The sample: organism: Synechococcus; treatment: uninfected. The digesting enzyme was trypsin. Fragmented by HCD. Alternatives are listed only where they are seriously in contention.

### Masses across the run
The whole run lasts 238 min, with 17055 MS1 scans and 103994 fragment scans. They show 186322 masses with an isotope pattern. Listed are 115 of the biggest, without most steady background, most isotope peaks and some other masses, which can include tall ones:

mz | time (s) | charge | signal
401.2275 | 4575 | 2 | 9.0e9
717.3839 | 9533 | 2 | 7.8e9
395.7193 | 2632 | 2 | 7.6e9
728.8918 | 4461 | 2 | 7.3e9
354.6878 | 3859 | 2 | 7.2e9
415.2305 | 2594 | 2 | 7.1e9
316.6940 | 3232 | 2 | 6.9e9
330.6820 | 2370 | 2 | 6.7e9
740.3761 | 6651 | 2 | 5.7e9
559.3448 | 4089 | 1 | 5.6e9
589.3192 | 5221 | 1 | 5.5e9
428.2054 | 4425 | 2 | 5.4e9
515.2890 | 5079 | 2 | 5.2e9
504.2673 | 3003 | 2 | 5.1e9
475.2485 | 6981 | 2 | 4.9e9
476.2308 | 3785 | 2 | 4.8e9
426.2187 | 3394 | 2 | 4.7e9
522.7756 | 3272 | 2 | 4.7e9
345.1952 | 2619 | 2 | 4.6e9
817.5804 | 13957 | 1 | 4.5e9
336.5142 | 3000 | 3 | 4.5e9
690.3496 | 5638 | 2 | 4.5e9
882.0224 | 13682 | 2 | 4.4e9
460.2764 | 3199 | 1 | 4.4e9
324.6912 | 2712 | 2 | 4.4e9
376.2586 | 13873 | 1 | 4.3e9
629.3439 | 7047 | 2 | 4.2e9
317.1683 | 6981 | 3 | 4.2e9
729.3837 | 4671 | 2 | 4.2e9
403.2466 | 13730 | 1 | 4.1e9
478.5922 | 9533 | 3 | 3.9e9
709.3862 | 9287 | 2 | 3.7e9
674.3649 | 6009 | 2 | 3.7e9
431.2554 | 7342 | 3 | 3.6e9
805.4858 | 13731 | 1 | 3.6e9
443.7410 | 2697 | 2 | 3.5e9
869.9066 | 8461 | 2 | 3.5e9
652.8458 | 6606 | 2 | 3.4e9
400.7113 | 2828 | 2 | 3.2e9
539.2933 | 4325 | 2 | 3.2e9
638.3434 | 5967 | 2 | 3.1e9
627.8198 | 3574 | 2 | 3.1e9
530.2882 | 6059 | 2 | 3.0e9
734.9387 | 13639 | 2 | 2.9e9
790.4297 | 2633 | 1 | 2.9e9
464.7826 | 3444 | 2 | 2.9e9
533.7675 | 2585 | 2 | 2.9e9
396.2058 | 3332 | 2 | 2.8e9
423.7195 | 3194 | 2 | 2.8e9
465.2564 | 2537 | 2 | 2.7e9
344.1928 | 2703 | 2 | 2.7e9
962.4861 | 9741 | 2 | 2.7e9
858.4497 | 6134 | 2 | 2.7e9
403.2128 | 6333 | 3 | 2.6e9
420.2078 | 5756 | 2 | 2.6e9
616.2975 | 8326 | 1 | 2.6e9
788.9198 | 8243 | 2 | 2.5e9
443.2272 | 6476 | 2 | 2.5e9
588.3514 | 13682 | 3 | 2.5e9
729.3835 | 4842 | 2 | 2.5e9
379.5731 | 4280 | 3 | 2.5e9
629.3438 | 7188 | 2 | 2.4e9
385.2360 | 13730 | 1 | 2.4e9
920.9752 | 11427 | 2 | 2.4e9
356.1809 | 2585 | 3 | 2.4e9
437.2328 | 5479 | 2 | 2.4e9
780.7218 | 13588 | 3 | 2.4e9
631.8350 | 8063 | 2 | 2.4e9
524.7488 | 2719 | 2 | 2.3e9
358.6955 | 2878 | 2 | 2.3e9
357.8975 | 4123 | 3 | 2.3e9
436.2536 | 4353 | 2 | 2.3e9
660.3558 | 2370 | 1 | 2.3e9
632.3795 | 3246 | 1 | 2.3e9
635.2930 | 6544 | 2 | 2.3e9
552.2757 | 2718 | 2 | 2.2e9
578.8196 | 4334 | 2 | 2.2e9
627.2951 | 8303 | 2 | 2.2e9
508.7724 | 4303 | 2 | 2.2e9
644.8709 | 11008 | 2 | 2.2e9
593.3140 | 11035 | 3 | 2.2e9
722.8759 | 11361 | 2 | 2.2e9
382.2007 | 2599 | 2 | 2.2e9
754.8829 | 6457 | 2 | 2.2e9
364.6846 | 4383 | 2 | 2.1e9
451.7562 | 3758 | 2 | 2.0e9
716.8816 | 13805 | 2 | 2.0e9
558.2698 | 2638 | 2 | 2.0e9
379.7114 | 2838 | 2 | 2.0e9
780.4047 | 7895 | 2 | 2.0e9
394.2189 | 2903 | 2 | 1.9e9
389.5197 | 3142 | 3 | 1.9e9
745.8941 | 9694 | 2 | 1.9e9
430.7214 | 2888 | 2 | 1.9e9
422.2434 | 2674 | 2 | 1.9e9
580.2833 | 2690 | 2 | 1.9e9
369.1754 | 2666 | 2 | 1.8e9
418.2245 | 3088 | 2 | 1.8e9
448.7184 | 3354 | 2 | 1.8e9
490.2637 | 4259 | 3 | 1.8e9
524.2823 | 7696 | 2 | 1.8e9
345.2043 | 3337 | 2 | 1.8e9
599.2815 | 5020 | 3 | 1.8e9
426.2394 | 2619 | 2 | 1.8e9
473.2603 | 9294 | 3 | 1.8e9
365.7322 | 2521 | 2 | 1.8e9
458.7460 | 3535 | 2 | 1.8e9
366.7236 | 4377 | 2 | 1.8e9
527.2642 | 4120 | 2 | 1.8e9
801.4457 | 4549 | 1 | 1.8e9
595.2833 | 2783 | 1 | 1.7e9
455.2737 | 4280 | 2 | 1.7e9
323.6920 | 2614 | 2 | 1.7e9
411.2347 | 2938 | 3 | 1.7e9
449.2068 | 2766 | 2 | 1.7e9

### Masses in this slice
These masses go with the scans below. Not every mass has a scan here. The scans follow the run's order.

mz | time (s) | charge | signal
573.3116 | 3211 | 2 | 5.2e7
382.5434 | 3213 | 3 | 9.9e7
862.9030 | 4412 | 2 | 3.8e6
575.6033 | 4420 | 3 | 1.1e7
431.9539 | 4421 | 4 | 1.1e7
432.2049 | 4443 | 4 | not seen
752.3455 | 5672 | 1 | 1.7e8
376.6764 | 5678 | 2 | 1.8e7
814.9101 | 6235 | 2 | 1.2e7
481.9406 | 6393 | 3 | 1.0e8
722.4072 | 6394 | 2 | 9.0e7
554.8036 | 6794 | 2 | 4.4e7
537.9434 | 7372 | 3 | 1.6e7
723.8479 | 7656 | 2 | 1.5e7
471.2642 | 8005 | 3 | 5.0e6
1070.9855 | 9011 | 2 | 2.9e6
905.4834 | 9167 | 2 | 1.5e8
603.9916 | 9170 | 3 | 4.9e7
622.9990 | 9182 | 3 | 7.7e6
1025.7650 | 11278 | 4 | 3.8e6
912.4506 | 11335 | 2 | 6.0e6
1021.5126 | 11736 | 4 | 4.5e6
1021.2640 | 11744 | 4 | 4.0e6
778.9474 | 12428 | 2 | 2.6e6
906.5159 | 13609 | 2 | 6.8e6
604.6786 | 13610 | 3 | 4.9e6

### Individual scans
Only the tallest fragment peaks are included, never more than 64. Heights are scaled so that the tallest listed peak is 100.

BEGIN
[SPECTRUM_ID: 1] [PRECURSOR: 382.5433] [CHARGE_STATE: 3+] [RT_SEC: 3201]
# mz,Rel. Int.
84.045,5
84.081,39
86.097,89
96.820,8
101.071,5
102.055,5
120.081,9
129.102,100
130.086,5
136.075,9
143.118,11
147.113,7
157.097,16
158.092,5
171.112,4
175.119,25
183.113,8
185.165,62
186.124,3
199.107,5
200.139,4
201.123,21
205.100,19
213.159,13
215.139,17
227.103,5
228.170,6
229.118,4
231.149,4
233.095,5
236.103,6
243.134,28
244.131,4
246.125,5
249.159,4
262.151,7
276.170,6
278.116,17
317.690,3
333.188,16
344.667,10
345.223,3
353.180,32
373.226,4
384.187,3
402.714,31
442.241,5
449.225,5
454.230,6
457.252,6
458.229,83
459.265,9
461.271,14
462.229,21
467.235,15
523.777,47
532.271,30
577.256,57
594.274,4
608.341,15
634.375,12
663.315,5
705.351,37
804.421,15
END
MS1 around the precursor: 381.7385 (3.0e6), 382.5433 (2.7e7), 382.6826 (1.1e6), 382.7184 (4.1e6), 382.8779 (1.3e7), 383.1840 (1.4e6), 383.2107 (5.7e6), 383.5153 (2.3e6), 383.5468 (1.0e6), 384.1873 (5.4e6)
Assignment: VLEVKDEASR
P(correct): 0.99
Fragment matches:
immonium E-H2O 84.05
immonium K-NH3 84.08
immonium L/I 86.10
immonium E 102.06
y1-NH3 158.09
y1 175.12
a2 185.17
internal EV-CO 201.12
b2 213.16
internal LE-CO 215.14
internal VK 228.17
internal EV 229.12
internal LE 243.13
internal KD 244.13
y2 262.15
y3 333.19
y6-NH3^2 344.67
y6^2 353.18
y7^2 402.71
y8-H2O^2 458.23
y4 462.23
y8^2 467.24
y9^2 523.78
y5 577.26
y6 705.35
y7 804.42

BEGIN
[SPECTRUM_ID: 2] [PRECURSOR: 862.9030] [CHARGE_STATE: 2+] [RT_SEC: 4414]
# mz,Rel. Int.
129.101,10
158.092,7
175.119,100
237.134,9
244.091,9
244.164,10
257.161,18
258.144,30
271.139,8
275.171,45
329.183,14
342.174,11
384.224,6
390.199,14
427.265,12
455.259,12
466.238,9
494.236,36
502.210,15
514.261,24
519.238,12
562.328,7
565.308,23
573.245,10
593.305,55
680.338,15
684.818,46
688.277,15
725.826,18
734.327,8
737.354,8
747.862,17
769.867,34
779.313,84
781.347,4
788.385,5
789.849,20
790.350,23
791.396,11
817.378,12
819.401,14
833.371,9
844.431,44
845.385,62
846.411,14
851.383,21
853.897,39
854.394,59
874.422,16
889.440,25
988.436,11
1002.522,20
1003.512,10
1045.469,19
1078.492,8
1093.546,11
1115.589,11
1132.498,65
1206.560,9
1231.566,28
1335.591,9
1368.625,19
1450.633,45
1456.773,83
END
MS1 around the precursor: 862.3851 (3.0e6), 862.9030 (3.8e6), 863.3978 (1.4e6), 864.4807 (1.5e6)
Assignment: GEGIHVSGHGFQEDQK
P(correct): 0.99
Fragment matches:
y1-H2O 129.10
internal HV 237.13
b3 244.09
y2-H2O 257.16
y2-NH3 258.14
y2 275.17
y3 390.20
a5 466.24
b5 494.24
y4-NH3 502.21
y4 519.24
a6 565.31
b6 593.31
b7 680.34
y12^2 684.82
b14^2 725.83
b8 737.35
y14^2 769.87
b15-NH3^2 781.35
b15^2 789.85
b15^2 M+1 790.35
y7-H2O 833.37
y7 851.38
precursor-H2O^2 853.90
precursor-NH3^2 854.39
b9 874.42
y8 988.44
y9 1045.47
b11 1078.49
y10 1132.50
b12 1206.56
y11 1231.57
b13 1335.59
y12 1368.63
b14 1450.63

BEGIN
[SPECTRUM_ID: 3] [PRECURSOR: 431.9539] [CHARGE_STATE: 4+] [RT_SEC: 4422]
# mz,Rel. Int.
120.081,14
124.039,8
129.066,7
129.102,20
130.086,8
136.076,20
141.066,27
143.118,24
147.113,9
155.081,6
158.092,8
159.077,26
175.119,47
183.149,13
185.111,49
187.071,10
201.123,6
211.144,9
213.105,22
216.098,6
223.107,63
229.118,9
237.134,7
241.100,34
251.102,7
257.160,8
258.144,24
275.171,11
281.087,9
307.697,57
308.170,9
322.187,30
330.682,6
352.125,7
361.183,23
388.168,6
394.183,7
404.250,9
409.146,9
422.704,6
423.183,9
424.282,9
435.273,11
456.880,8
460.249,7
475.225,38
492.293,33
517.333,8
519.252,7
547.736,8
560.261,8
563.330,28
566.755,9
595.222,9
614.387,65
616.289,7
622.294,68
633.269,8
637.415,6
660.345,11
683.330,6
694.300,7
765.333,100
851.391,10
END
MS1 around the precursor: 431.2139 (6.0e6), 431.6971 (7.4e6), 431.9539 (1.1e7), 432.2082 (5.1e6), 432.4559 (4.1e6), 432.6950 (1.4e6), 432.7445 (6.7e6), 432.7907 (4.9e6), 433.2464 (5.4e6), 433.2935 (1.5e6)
Assignment: GEGIHVSGHGFQEDQK
P(correct): 0.90
Fragment matches:
immonium F 120.08
y1-H2O 129.10
y1-NH3 130.09
y1 147.11
a2 159.08
b2 187.07
a3 216.10
y2-H2O 257.16
y2-NH3 258.14
y2 275.17
y12^3 456.88
y10^2 566.76
y11^2 616.29
y7 851.39

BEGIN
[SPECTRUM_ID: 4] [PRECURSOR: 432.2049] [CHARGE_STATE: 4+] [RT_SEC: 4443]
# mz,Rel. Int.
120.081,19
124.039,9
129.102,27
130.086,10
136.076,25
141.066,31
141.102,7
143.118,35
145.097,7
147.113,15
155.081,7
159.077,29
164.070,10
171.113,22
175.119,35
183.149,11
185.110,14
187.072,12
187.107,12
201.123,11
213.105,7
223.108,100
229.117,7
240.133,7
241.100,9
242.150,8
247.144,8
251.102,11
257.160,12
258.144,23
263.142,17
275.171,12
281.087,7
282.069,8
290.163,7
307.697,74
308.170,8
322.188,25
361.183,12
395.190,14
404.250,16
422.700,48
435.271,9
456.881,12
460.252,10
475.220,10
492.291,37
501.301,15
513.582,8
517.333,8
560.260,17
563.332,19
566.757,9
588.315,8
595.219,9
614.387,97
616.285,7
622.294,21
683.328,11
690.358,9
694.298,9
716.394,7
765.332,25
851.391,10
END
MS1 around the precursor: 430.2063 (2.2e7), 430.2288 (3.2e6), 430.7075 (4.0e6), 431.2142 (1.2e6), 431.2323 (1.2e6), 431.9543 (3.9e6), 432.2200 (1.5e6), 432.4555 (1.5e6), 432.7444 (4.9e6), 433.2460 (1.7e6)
Assignment: GEGIHVSGHGFQEDQK with an M+1 precursor
P(correct): 0.90
Fragment matches:
immonium F 120.08
y1-H2O 129.10
y1-NH3 130.09
y1 147.11
a2 159.08
b2 187.07
y2-H2O 257.16
y2-NH3 258.14
y2 275.17
y12^3 456.88
y14^3 513.58
y10^2 566.76
y11^2 616.29
y7 851.39

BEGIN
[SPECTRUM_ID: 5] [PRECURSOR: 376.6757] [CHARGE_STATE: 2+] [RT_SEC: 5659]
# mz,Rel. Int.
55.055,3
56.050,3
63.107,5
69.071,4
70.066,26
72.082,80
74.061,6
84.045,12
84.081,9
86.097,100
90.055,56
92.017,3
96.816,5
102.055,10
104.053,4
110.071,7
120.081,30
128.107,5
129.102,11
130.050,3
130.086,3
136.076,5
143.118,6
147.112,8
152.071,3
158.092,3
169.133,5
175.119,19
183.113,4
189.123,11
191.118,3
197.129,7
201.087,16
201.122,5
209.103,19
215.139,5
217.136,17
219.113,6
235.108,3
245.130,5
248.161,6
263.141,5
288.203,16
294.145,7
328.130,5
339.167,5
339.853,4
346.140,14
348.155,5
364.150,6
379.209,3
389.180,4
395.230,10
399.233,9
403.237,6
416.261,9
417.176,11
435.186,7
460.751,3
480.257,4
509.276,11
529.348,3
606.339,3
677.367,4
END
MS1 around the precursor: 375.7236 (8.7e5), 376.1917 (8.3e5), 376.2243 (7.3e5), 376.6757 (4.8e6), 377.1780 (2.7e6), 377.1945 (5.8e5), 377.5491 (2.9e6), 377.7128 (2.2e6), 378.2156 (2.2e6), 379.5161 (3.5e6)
Assignment: ESFAEVA
P(correct): 0.95
Fragment matches:
immonium V 72.08
immonium E-H2O 84.05
y1 90.06
a1 102.06
immonium F 120.08
y2 189.12
b3-H2O 346.14
internal FAE 348.16
b3 364.15
b4-H2O 417.18
b4 435.19

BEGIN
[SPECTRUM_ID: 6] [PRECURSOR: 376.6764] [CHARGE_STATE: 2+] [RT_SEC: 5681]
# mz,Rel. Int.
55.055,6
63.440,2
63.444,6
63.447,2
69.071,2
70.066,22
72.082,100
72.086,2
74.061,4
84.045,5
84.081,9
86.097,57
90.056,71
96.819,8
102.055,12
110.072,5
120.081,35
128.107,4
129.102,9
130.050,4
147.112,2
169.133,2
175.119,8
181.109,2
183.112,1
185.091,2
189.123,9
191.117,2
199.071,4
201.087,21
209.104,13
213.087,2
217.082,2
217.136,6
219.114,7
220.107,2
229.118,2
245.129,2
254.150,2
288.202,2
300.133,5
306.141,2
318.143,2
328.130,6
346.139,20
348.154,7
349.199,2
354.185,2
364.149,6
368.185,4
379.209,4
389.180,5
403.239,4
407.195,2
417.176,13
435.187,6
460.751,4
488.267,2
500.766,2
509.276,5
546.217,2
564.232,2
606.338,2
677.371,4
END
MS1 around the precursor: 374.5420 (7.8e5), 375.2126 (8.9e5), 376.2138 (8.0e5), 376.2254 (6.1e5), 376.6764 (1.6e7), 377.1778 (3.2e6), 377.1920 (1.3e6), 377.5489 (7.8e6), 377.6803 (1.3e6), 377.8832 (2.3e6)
The same precursor as scan 5 and at about the same time. The peaks in common include scan 5's b3, b4, y1 and y2.
Assignment: ESFAEVA
P(correct): 0.98
Fragment matches:
immonium V 72.08
immonium E-H2O 84.05
y1 90.06
a1 102.06
immonium F 120.08
y2 189.12
internal FA-CO 191.12
b2-H2O 199.07
internal AE 201.09
b2 217.08
internal FA 219.11
internal EV 229.12
b3-H2O 346.14
internal FAE 348.15
b3 364.15
a4 407.20
b4-H2O 417.18
b4 435.19
b5-H2O 546.22
b5 564.23

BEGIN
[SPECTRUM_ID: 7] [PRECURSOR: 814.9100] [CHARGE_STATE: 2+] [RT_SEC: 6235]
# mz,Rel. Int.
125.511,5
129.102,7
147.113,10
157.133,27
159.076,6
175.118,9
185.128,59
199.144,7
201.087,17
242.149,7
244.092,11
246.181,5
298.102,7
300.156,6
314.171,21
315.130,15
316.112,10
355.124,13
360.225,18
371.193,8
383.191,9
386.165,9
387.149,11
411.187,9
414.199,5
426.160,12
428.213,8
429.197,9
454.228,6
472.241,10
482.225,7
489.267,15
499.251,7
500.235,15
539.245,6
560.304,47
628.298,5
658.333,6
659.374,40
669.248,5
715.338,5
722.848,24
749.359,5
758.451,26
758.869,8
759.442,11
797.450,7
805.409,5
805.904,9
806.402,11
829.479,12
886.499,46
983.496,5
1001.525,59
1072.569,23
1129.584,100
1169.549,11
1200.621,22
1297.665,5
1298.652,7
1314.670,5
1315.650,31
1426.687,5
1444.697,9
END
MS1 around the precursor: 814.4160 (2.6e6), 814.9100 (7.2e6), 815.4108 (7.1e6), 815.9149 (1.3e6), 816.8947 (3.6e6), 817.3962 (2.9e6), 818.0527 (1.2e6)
Assignment: not identified

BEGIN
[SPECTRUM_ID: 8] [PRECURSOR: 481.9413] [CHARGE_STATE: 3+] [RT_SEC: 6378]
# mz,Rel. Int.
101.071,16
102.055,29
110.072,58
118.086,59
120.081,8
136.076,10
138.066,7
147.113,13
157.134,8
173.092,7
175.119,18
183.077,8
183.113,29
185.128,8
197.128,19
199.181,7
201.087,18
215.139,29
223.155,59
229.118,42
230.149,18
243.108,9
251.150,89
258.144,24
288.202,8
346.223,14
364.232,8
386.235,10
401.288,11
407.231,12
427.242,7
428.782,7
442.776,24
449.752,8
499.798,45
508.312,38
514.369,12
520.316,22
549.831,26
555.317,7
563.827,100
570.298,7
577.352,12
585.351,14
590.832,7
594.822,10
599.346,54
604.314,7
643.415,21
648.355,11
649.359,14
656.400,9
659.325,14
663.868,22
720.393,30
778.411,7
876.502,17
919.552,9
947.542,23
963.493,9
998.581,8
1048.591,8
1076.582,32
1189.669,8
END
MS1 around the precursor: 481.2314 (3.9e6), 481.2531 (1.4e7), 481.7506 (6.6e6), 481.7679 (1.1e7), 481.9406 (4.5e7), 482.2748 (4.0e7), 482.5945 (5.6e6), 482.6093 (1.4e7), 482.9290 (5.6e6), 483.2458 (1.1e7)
Assignment: HLLGRPPINQAEV
P(correct): 0.99
Fragment matches:
immonium Q 101.07
immonium E 102.06
immonium H 110.07
y1 118.09
internal AE-CO 173.09
internal AE-H2O 183.08
internal AE 201.09
a2 223.16
y2-H2O 229.12
internal NQ 243.11
b2 251.15
b3-H2O 346.22
b3 364.23
b7^2 386.24
b8^2 442.78
b9^2 499.80
b10-NH3^2 555.32
b10^2 563.83
b5 577.35
b11-NH3^2 590.83
b11^2 599.35
b6-H2O 656.40
b12^2 663.87
b9 998.58

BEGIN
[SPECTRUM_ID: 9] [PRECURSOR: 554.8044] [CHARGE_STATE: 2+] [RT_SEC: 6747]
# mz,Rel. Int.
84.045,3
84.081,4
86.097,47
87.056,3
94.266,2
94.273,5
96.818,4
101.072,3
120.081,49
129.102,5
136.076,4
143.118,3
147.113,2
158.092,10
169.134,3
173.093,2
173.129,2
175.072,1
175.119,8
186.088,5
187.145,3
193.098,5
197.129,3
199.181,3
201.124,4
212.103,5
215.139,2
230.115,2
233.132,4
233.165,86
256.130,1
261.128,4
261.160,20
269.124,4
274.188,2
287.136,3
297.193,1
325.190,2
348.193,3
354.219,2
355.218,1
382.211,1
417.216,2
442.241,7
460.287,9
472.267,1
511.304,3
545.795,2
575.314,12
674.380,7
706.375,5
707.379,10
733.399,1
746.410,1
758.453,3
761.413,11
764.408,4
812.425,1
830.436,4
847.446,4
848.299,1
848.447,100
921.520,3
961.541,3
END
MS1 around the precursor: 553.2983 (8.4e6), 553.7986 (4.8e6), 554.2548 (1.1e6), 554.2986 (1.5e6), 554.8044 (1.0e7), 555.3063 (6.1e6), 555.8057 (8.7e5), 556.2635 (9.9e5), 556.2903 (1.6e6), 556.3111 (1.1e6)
Assignment: FISSVDSVVR
P(correct): 0.99
Fragment matches:
immonium L/I 86.10
immonium F 120.08
y1-NH3 158.09
internal IS-CO 173.13
internal SS 175.07
y1 175.12
internal IS 201.12
a2 233.17
b2 261.16
y2 274.19
b3 348.19
b4-H2O 417.22
y4 460.29
y9-H2O^2 472.27
precursor-H2O^2 545.80
y5 575.31
y6 674.38
y7 761.41
y8-H2O 830.44
y8 848.45
y9 961.54

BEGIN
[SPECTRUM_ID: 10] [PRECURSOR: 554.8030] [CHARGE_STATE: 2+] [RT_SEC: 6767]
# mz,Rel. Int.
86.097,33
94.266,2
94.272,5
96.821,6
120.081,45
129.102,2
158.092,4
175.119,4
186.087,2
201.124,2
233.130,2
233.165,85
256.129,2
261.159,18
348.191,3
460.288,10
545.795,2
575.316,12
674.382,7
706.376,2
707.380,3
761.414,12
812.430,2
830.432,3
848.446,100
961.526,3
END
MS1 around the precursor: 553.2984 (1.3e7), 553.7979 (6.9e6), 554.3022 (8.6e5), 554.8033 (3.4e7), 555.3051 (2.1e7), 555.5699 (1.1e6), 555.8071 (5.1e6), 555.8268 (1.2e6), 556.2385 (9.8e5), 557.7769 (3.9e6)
Same precursor as scan 9 and at about the same time. The peaks in common include that scan's b3, y1, y4, y5, y6, y7, y8 and y9.
Assignment: FISSVDSVVR
P(correct): 0.99
Fragment matches:
immonium L/I 86.10
immonium F 120.08
y1-NH3 158.09
y1 175.12
internal IS 201.12
a2 233.17
b2 261.16
b3 348.19
y4 460.29
precursor-H2O^2 545.80
y5 575.32
y6 674.38
y7 761.41
y8-H2O 830.43
y8 848.45
y9 961.53

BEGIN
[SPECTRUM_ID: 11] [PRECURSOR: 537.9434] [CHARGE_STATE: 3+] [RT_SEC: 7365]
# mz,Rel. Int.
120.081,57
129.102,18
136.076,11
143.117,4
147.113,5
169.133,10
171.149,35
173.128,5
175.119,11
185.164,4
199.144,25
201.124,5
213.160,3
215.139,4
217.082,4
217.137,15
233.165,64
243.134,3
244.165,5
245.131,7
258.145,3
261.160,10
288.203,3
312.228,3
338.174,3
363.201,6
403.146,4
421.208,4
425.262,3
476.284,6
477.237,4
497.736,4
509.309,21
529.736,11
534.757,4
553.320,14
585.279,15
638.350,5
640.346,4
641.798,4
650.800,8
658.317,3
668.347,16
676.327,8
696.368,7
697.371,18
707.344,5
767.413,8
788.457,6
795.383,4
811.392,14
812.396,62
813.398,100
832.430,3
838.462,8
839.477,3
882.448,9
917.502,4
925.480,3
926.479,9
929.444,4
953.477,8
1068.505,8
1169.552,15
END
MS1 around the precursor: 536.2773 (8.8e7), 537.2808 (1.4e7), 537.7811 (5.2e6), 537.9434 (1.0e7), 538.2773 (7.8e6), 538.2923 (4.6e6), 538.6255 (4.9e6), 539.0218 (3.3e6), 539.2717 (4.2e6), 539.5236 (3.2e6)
Assignment: VVIMTDADVDGAHIR
P(correct): 0.99
Fragment matches:
a2 171.15
y1 175.12
b2 199.14
y2 288.20
b3 312.23
internal TDAD 403.15
y3 425.26
y10^2 534.76
y5 553.32
y11^2 585.28
y12-H2O^2 641.80
y12^2 650.80
y6 668.35
y13^2 707.34
y7 767.41
y8 882.45
y9 953.48
y10 1068.51
y11 1169.55

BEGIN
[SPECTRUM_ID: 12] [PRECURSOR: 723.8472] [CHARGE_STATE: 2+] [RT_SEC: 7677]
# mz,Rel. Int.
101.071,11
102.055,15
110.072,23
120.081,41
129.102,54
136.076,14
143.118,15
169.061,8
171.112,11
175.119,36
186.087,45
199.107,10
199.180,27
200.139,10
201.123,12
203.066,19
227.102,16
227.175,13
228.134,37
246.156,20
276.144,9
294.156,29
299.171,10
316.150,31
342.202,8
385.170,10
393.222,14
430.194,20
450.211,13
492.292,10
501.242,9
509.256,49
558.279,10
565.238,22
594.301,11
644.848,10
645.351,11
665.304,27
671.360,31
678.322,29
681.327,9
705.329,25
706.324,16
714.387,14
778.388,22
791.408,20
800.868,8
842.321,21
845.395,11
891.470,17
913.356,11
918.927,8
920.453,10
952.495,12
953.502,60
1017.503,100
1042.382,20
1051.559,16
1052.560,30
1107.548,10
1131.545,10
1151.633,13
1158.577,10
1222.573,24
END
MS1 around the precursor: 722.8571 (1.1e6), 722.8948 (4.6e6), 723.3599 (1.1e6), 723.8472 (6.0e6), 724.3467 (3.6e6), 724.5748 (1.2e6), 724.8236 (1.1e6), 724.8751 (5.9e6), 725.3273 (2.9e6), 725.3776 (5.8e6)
Assignment: SDLNPELLDQM[Oxidation]R
P(correct): 0.99
Fragment matches:
immonium Q 101.07
immonium E 102.06
y1 175.12
b2 203.07
b3 316.15
internal LLD 342.20
b4 430.19
y3 450.21
y4-CH4SO 501.24
y8^2 509.26
y4 565.24
y5 678.32
y6 791.41
y7 920.45
y8-CH4SO 953.50
y8 1017.50
y9 1131.55

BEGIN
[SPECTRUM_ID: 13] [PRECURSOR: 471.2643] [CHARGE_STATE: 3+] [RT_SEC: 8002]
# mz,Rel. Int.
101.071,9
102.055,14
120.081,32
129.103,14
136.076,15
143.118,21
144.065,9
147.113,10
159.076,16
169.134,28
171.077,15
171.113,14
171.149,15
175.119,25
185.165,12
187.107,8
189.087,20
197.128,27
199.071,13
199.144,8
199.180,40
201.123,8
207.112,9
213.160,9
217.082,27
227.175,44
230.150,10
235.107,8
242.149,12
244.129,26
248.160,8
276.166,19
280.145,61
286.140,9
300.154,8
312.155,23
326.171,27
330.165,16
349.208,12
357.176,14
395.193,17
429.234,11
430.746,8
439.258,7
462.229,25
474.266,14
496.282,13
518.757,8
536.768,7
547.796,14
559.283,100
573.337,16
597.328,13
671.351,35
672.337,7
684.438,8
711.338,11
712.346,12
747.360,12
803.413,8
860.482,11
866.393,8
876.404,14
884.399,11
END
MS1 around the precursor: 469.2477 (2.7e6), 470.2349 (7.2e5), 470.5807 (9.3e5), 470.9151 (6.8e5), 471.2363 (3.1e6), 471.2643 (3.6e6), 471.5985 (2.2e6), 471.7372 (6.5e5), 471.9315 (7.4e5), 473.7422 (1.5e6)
Assignment: LLIPVESTPGETR
P(correct): 0.99
Fragment matches:
immonium E 102.06
y1 175.12
a2 199.18
b2 227.18
y2 276.17
y5^2 280.15
internal STP 286.14
internal PVE 326.17
internal IPVE 439.26
y4 462.23
y10^2 536.77
y5 559.28
y7 747.36
y8 876.40

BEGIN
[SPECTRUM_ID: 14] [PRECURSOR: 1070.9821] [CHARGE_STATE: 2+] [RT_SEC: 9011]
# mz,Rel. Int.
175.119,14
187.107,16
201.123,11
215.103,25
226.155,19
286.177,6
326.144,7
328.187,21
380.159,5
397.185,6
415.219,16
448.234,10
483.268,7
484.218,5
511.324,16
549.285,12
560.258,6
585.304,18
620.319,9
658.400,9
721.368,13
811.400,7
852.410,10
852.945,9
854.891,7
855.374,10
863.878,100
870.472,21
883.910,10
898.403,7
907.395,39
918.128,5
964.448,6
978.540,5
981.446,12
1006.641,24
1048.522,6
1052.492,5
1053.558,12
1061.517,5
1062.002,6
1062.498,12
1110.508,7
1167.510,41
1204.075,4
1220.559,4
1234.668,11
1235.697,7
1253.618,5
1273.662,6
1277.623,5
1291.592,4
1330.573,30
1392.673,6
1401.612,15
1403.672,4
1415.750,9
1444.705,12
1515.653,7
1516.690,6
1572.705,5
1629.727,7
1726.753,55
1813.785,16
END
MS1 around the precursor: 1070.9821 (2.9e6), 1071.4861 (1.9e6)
Assignment: DVISPGGNAYGEEMTATC[Carbamidomethyl]LR
P(correct): 0.99
Fragment matches:
y1 175.12
a2 187.11
internal IS 201.12
b2 215.10
internal PGGN 326.14
b3 328.19
internal PGGNA 397.19
b4 415.22
y3 448.23
y4 549.29
y5 620.32
y6 721.37
b9 811.40
y7 852.41
y16-NH3^2 855.37
y16^2 863.88
y17^2 907.40
y8 981.45
y10 1167.51
y11 1330.57
y12 1401.61
y13 1515.65
y16 1726.75
y17 1813.79

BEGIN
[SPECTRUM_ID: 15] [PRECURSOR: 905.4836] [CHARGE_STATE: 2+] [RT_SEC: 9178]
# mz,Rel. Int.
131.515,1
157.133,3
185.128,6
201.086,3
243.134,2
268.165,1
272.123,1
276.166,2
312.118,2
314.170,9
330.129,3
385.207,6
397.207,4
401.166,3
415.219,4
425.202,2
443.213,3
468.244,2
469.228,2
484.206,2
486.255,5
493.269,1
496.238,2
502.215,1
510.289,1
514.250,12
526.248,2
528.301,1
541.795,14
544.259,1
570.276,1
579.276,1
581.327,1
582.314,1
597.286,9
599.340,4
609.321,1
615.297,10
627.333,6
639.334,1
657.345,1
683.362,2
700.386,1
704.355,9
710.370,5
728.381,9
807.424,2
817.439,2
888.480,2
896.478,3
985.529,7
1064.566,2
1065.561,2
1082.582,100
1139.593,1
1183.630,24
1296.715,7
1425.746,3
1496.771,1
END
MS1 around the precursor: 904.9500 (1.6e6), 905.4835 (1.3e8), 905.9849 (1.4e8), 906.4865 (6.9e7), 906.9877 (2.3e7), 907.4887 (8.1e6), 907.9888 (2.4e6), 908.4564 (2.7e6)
Assignment: AIEAELTPPALPTTETR
P(correct): 0.99
Fragment matches:
a2 157.13
b2 185.13
internal EA 201.09
internal IE 243.13
y2 276.17
internal EAE-H2O 312.12
b3 314.17
internal EAE 330.13
b4 385.21
internal AELT 415.22
internal IEAE 443.21
a5 486.26
y9^2 493.27
b5-H2O 496.24
b5 514.25
y10^2 541.80
internal PALPTT 581.33
a6 599.34
b6-H2O 609.32
b6 627.33
a7 700.39
y6 704.36
b7-H2O 710.37
b7 728.38
b8-H2O 807.42
y7 817.44
y8 888.48
precursor-H2O^2 896.48
y9 985.53
y10-H2O 1064.57
y10-NH3 1065.56
y10 1082.58
y11 1183.63
y12 1296.72
y13 1425.75

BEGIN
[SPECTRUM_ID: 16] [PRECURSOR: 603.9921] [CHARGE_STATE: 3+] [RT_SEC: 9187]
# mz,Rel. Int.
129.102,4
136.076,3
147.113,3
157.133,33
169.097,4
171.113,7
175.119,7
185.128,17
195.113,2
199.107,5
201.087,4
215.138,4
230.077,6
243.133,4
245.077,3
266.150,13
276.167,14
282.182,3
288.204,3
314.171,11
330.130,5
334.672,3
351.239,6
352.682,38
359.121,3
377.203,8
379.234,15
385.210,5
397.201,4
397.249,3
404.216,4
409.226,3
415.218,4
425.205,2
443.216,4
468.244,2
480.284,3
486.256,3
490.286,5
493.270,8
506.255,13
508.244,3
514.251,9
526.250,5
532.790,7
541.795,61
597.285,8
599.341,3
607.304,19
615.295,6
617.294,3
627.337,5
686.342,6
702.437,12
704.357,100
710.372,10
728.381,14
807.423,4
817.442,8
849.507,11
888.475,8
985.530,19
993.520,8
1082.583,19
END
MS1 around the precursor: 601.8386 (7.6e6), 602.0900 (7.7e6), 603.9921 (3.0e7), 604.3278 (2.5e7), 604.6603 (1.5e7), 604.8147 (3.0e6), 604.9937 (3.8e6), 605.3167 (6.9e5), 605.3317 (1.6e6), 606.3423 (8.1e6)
Same neutral mass as scan 15, in a different charge state and at about the same time. The peaks in common include scan 15's y2, y6, y7, y8, y9, y9^2, y10 and y10^2.
Assignment: AIEAELTPPALPTTETR
P(correct): 0.99
Fragment matches:
a2 157.13
internal PA 169.10
internal TP-CO 171.11
y1 175.12
b2 185.13
internal PP 195.11
internal TP 199.11
internal EA 201.09
internal LT 215.14
internal IE 243.13
internal PPA 266.15
y2 276.17
internal PAL 282.18
b3 314.17
internal EAE 330.13
y6^2 352.68
internal PPAL 379.23
b4 385.21
y7^2 409.23
internal AELT 415.22
internal IEAE 443.22
internal PALPT 480.28
a5 486.26
y9^2 493.27
y4 506.26
b5 514.25
y10-H2O^2 532.79
y10^2 541.80
a6 599.34
y5 607.30
b6 627.34
y6-H2O 686.34
y6 704.36
b7-H2O 710.37
b7 728.38
b8-H2O 807.42
y7 817.44
y8 888.48
y9 985.53
b10 993.52
y10 1082.58

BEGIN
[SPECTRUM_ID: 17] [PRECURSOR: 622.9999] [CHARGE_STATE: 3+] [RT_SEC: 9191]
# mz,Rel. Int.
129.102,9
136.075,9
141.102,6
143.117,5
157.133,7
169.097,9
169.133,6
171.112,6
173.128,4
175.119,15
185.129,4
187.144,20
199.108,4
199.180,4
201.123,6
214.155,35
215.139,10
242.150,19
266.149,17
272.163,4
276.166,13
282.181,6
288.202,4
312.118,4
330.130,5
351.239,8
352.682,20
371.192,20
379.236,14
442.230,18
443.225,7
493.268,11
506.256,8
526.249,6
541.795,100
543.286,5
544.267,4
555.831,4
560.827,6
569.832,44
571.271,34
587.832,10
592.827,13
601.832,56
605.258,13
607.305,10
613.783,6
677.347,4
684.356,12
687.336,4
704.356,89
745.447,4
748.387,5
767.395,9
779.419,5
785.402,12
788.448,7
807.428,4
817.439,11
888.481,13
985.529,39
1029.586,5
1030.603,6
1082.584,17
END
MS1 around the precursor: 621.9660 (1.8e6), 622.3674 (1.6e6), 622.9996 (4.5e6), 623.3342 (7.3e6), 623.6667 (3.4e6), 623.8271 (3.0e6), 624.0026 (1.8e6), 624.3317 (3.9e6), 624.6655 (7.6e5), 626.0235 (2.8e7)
Against scan 16, the neutral mass is about 57.02 Da heavier. Shared peaks include scan 16's y6, y6^2, y7, y8, y9, y9^2, y10 and y10^2. Moved by the same mass: that scan's b2 to 242.15, b3 to 371.19, b4 to 442.23, b5 to 571.27, b6 to 684.36.
Assignment: [Carbamidomethyl]-AIEAELTPPALPTTETR
P(correct): 0.70
Other candidates: anything else (0.30)
Fragment matches:
internal PA-CO 141.10
internal AL-CO 157.13
internal PA 169.10
internal TP-CO 171.11
y1 175.12
internal AL 185.13
internal LT-CO 187.14
internal TP 199.11
a2 214.16
internal LT 215.14
b2 242.15
internal PPA 266.15
y2 276.17
internal PAL 282.18
internal EAE-H2O 312.12
internal EAE 330.13
y6^2 352.68
b3 371.19
internal PPAL 379.24
b4 442.23
y9^2 493.27
y4 506.26
y10^2 541.80
b5 571.27
y5 607.31
b6 684.36
y6-NH3 687.34
y6 704.36
b7-H2O 767.40
b7 785.40
y7 817.44
y8 888.48
y9 985.53
y10 1082.58

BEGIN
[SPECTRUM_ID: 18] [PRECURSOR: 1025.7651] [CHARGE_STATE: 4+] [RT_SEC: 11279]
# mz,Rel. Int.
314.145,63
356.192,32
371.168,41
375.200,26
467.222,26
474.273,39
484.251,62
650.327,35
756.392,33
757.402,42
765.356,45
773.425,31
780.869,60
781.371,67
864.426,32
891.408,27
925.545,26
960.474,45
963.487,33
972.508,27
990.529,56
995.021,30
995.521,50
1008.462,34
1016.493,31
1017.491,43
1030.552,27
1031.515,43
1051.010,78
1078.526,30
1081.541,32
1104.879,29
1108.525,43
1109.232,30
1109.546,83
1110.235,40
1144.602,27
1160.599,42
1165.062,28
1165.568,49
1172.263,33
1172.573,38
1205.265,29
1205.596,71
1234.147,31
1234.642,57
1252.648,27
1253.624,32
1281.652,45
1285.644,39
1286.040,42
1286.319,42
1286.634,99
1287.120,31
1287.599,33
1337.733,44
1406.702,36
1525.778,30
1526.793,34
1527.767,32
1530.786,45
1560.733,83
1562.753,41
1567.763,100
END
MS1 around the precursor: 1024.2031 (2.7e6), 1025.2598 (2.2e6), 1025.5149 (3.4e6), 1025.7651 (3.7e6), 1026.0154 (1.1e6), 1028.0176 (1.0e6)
Assignment: NQAGLTEATSAELDAGTPHPVIHLLPEQQDVVDLGGTM[Oxidation]R with an M+3 precursor
P(correct): 0.90
Fragment matches:
b3 314.15
b4 371.17
b5-NH3 467.22
b5 484.25
y6 650.33
y7 765.36
y14^2 780.87
y14^2 M+1 781.37
y8 864.43
y9 963.49
y10 1078.53
y31^3 1104.88
y34^3 1205.27
y34^3 M+1 1205.60
y22^2 1234.15
y22^2 M+1 1234.64
y37^3 1285.64
b13 1286.63
y14 1560.73
b30^2 1567.76

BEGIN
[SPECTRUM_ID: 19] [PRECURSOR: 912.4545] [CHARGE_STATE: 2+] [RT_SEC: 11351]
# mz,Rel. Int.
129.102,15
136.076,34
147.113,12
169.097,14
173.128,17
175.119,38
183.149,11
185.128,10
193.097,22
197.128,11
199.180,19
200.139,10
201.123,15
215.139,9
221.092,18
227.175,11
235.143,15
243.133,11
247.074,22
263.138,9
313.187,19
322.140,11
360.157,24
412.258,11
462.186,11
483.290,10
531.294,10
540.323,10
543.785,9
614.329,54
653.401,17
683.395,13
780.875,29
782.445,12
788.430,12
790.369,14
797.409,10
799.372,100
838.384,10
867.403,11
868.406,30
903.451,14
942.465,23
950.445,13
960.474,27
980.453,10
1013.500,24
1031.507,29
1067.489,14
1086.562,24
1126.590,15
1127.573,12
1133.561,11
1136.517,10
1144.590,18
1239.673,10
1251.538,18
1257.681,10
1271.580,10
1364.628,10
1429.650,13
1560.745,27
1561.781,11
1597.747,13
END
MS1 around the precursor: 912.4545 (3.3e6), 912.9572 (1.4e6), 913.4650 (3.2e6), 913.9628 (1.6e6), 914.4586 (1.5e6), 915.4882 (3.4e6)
Assignment: LIPAGTGFSGFEEELQ[Deamidated]K
P(correct): 0.80
Other candidates: anything else (0.20)
Fragment matches:
y1-H2O 129.10
y1 147.11
a2 199.18
b2 227.18
y15-H2O^2 790.37
y15^2 799.37
precursor-H2O^2 903.45
y8 980.45
y9 1067.49
y11 1271.58
y13 1429.65
y15 1597.75

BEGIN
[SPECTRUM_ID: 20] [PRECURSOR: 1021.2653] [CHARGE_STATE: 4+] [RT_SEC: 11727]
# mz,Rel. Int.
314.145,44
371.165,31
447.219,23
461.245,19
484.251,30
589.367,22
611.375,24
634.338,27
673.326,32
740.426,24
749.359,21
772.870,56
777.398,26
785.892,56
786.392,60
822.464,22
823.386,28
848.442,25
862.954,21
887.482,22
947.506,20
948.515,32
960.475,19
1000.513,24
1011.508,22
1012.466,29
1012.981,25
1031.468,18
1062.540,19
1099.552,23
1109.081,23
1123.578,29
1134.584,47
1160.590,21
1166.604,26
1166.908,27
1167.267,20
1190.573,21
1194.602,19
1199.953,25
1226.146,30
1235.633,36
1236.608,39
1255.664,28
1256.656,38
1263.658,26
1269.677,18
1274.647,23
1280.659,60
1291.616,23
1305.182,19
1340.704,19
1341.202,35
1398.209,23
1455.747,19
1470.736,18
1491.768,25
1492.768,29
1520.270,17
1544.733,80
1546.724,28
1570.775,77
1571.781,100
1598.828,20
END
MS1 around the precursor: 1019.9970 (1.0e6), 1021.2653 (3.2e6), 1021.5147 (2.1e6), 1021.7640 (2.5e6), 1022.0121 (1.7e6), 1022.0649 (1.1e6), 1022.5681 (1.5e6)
Assignment: NQAGLTEATSAELDAGTPHPVIHLLPEQQDVVDLGGTMR with an M+1 precursor
P(correct): 0.90
Fragment matches:
b3 314.15
b4 371.17
b5 484.25
y6 634.34
y7 749.36
y14^2 772.87
y8 848.44
y9 947.51
y9 M+1 948.52
y10 1062.54
y31^3 1099.55
y20^2 1109.08
y11 1190.57
y34^3 1199.95
y22^2 1226.15
y36^3 1256.66
y24^2 1305.18
y25^2 1340.70
y25^2 M+1 1341.20
y26^2 1398.21
y14 1544.73

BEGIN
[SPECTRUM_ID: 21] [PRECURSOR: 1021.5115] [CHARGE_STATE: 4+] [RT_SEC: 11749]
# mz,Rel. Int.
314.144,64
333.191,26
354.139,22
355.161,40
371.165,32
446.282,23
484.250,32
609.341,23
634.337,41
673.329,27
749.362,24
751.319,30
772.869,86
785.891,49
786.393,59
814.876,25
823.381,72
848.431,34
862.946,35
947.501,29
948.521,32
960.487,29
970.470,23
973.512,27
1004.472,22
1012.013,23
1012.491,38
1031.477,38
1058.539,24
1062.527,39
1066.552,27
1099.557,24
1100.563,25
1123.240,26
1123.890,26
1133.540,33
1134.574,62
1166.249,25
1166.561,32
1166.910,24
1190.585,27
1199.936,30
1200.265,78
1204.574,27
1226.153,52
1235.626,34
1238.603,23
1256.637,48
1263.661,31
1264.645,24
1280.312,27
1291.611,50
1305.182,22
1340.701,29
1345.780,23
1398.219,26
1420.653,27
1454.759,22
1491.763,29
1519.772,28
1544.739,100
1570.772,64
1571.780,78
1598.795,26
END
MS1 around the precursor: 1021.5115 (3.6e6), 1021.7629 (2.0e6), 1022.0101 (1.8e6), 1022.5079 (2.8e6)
Assignment: NQAGLTEATSAELDAGTPHPVIHLLPEQQDVVDLGGTMR with an M+2 precursor
P(correct): 0.99
Fragment matches:
b3 314.14
b4-NH3 354.14
internal PEQ 355.16
b4 371.17
b5 484.25
y6 634.34
y7 749.36
y14^2 772.87
y8 848.43
y9 947.50
y37^4 960.49
y10 1062.53
y31^3 1099.56
y20-NH3^2 1100.56
y32^3 1123.24
y33^3 1166.25
y11 1190.59
y34^3 1199.94
y34^3 M+1 1200.27
y22^2 1226.15
y36^3 1256.64
y37^3 1280.31
y24^2 1305.18
y25^2 1340.70
y26^2 1398.22
y27^2 1454.76
y14 1544.74

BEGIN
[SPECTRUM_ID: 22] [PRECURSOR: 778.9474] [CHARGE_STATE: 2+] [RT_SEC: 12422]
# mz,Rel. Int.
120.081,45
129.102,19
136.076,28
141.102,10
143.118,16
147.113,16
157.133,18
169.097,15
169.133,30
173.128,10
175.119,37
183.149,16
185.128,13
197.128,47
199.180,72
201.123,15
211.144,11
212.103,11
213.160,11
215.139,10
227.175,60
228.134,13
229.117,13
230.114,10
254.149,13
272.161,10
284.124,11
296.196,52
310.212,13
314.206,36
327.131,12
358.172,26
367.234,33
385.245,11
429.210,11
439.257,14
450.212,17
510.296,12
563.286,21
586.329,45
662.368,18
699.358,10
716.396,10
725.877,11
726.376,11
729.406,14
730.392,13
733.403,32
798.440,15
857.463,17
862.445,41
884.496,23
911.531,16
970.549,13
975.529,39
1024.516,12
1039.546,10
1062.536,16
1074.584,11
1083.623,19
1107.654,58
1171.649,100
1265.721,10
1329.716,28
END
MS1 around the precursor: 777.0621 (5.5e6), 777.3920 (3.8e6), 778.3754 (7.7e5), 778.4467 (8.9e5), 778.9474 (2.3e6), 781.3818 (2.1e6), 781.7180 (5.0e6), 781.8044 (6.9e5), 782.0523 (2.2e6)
Assignment: LLSAPVIEAVIQM[Oxidation]R with an M+1 precursor
P(correct): 0.99
Fragment matches:
internal AP-CO 141.10
internal AP 169.10
internal PV-CO 169.13
internal LS-CO 173.13
y1 175.12
internal PV 197.13
a2 199.18
internal LS 201.12
internal VI 213.16
b2 227.18
internal LSA-H2O 254.15
internal LSA 272.16
b3-H2O 296.20
internal PVI 310.21
b3 314.21
b4-H2O 367.23
b4 385.25
internal PVIE 439.26
y3 450.21
y10^2 586.33
y5 662.37
y6 733.40
y7 862.45
y8-CH4SO 911.53
y8 975.53
y10-CH4SO 1107.65
y10 1171.65
y12-CH4SO 1265.72
y12 1329.72

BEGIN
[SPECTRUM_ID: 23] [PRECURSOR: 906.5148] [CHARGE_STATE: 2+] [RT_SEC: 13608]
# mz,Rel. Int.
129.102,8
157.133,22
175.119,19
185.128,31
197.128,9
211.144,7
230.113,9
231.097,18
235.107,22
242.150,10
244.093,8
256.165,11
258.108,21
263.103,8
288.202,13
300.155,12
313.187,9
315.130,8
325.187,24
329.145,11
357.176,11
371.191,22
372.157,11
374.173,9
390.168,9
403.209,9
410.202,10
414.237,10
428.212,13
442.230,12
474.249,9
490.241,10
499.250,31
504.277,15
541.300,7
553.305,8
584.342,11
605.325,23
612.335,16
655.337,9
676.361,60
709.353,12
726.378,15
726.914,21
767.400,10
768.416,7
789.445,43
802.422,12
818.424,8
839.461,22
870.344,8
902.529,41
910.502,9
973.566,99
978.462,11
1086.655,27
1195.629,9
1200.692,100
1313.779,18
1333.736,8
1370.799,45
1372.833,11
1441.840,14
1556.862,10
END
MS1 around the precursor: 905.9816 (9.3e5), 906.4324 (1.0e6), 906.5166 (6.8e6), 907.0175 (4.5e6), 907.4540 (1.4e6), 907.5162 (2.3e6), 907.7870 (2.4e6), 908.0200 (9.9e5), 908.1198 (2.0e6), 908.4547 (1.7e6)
Assignment: ALADAGINIALIATSEIR
P(correct): 0.99
Fragment matches:
a2 157.13
y1 175.12
b2 185.13
internal AGI 242.15
internal DAG 244.09
b3 256.17
internal ADA 258.11
y2 288.20
internal LAD 300.16
internal ADAG 315.13
internal DAGI 357.18
b4 371.19
a5 414.24
b5 442.23
b6 499.25
y4 504.28
a7 584.34
y5 605.33
b7 612.34
y6 676.36
b8-NH3 709.35
b8 726.38
y7 789.45
b9 839.46
y8 902.53
b10 910.50
y9 973.57
y10 1086.66
y11 1200.69
y12 1313.78
y13 1370.80
y14 1441.84
y15 1556.86

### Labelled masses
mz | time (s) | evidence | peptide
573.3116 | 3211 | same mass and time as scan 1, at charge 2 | VLEVKDEASR
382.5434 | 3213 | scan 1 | VLEVKDEASR
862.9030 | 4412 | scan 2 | GEGIHVSGHGFQEDQK
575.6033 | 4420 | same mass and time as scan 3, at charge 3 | GEGIHVSGHGFQEDQK
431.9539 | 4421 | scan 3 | GEGIHVSGHGFQEDQK
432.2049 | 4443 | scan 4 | GEGIHVSGHGFQEDQK with an M+1 precursor
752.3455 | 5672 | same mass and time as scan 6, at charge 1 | ESFAEVA
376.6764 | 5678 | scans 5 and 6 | ESFAEVA
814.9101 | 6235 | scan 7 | unlabelled
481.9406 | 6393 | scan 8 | HLLGRPPINQAEV
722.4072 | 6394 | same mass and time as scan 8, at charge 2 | HLLGRPPINQAEV
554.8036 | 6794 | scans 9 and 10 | FISSVDSVVR
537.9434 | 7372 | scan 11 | VVIMTDADVDGAHIR
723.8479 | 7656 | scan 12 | SDLNPELLDQM[Oxidation]R
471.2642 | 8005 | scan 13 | LLIPVESTPGETR
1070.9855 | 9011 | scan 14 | DVISPGGNAYGEEMTATC[Carbamidomethyl]LR
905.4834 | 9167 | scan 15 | AIEAELTPPALPTTETR
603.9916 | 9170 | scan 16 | AIEAELTPPALPTTETR
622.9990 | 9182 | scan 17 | [Carbamidomethyl]-AIEAELTPPALPTTETR (uncertain)
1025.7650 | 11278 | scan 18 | NQAGLTEATSAELDAGTPHPVIHLLPEQQDVVDLGGTM[Oxidation]R with an M+3 precursor
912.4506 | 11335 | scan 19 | LIPAGTGFSGFEEELQ[Deamidated]K (uncertain)
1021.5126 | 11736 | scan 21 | NQAGLTEATSAELDAGTPHPVIHLLPEQQDVVDLGGTMR with an M+2 precursor
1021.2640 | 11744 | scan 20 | NQAGLTEATSAELDAGTPHPVIHLLPEQQDVVDLGGTMR with an M+1 precursor
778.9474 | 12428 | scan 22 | LLSAPVIEAVIQM[Oxidation]R with an M+1 precursor
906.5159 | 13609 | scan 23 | ALADAGINIALIATSEIR
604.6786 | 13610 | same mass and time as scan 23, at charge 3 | ALADAGINIALIATSEIR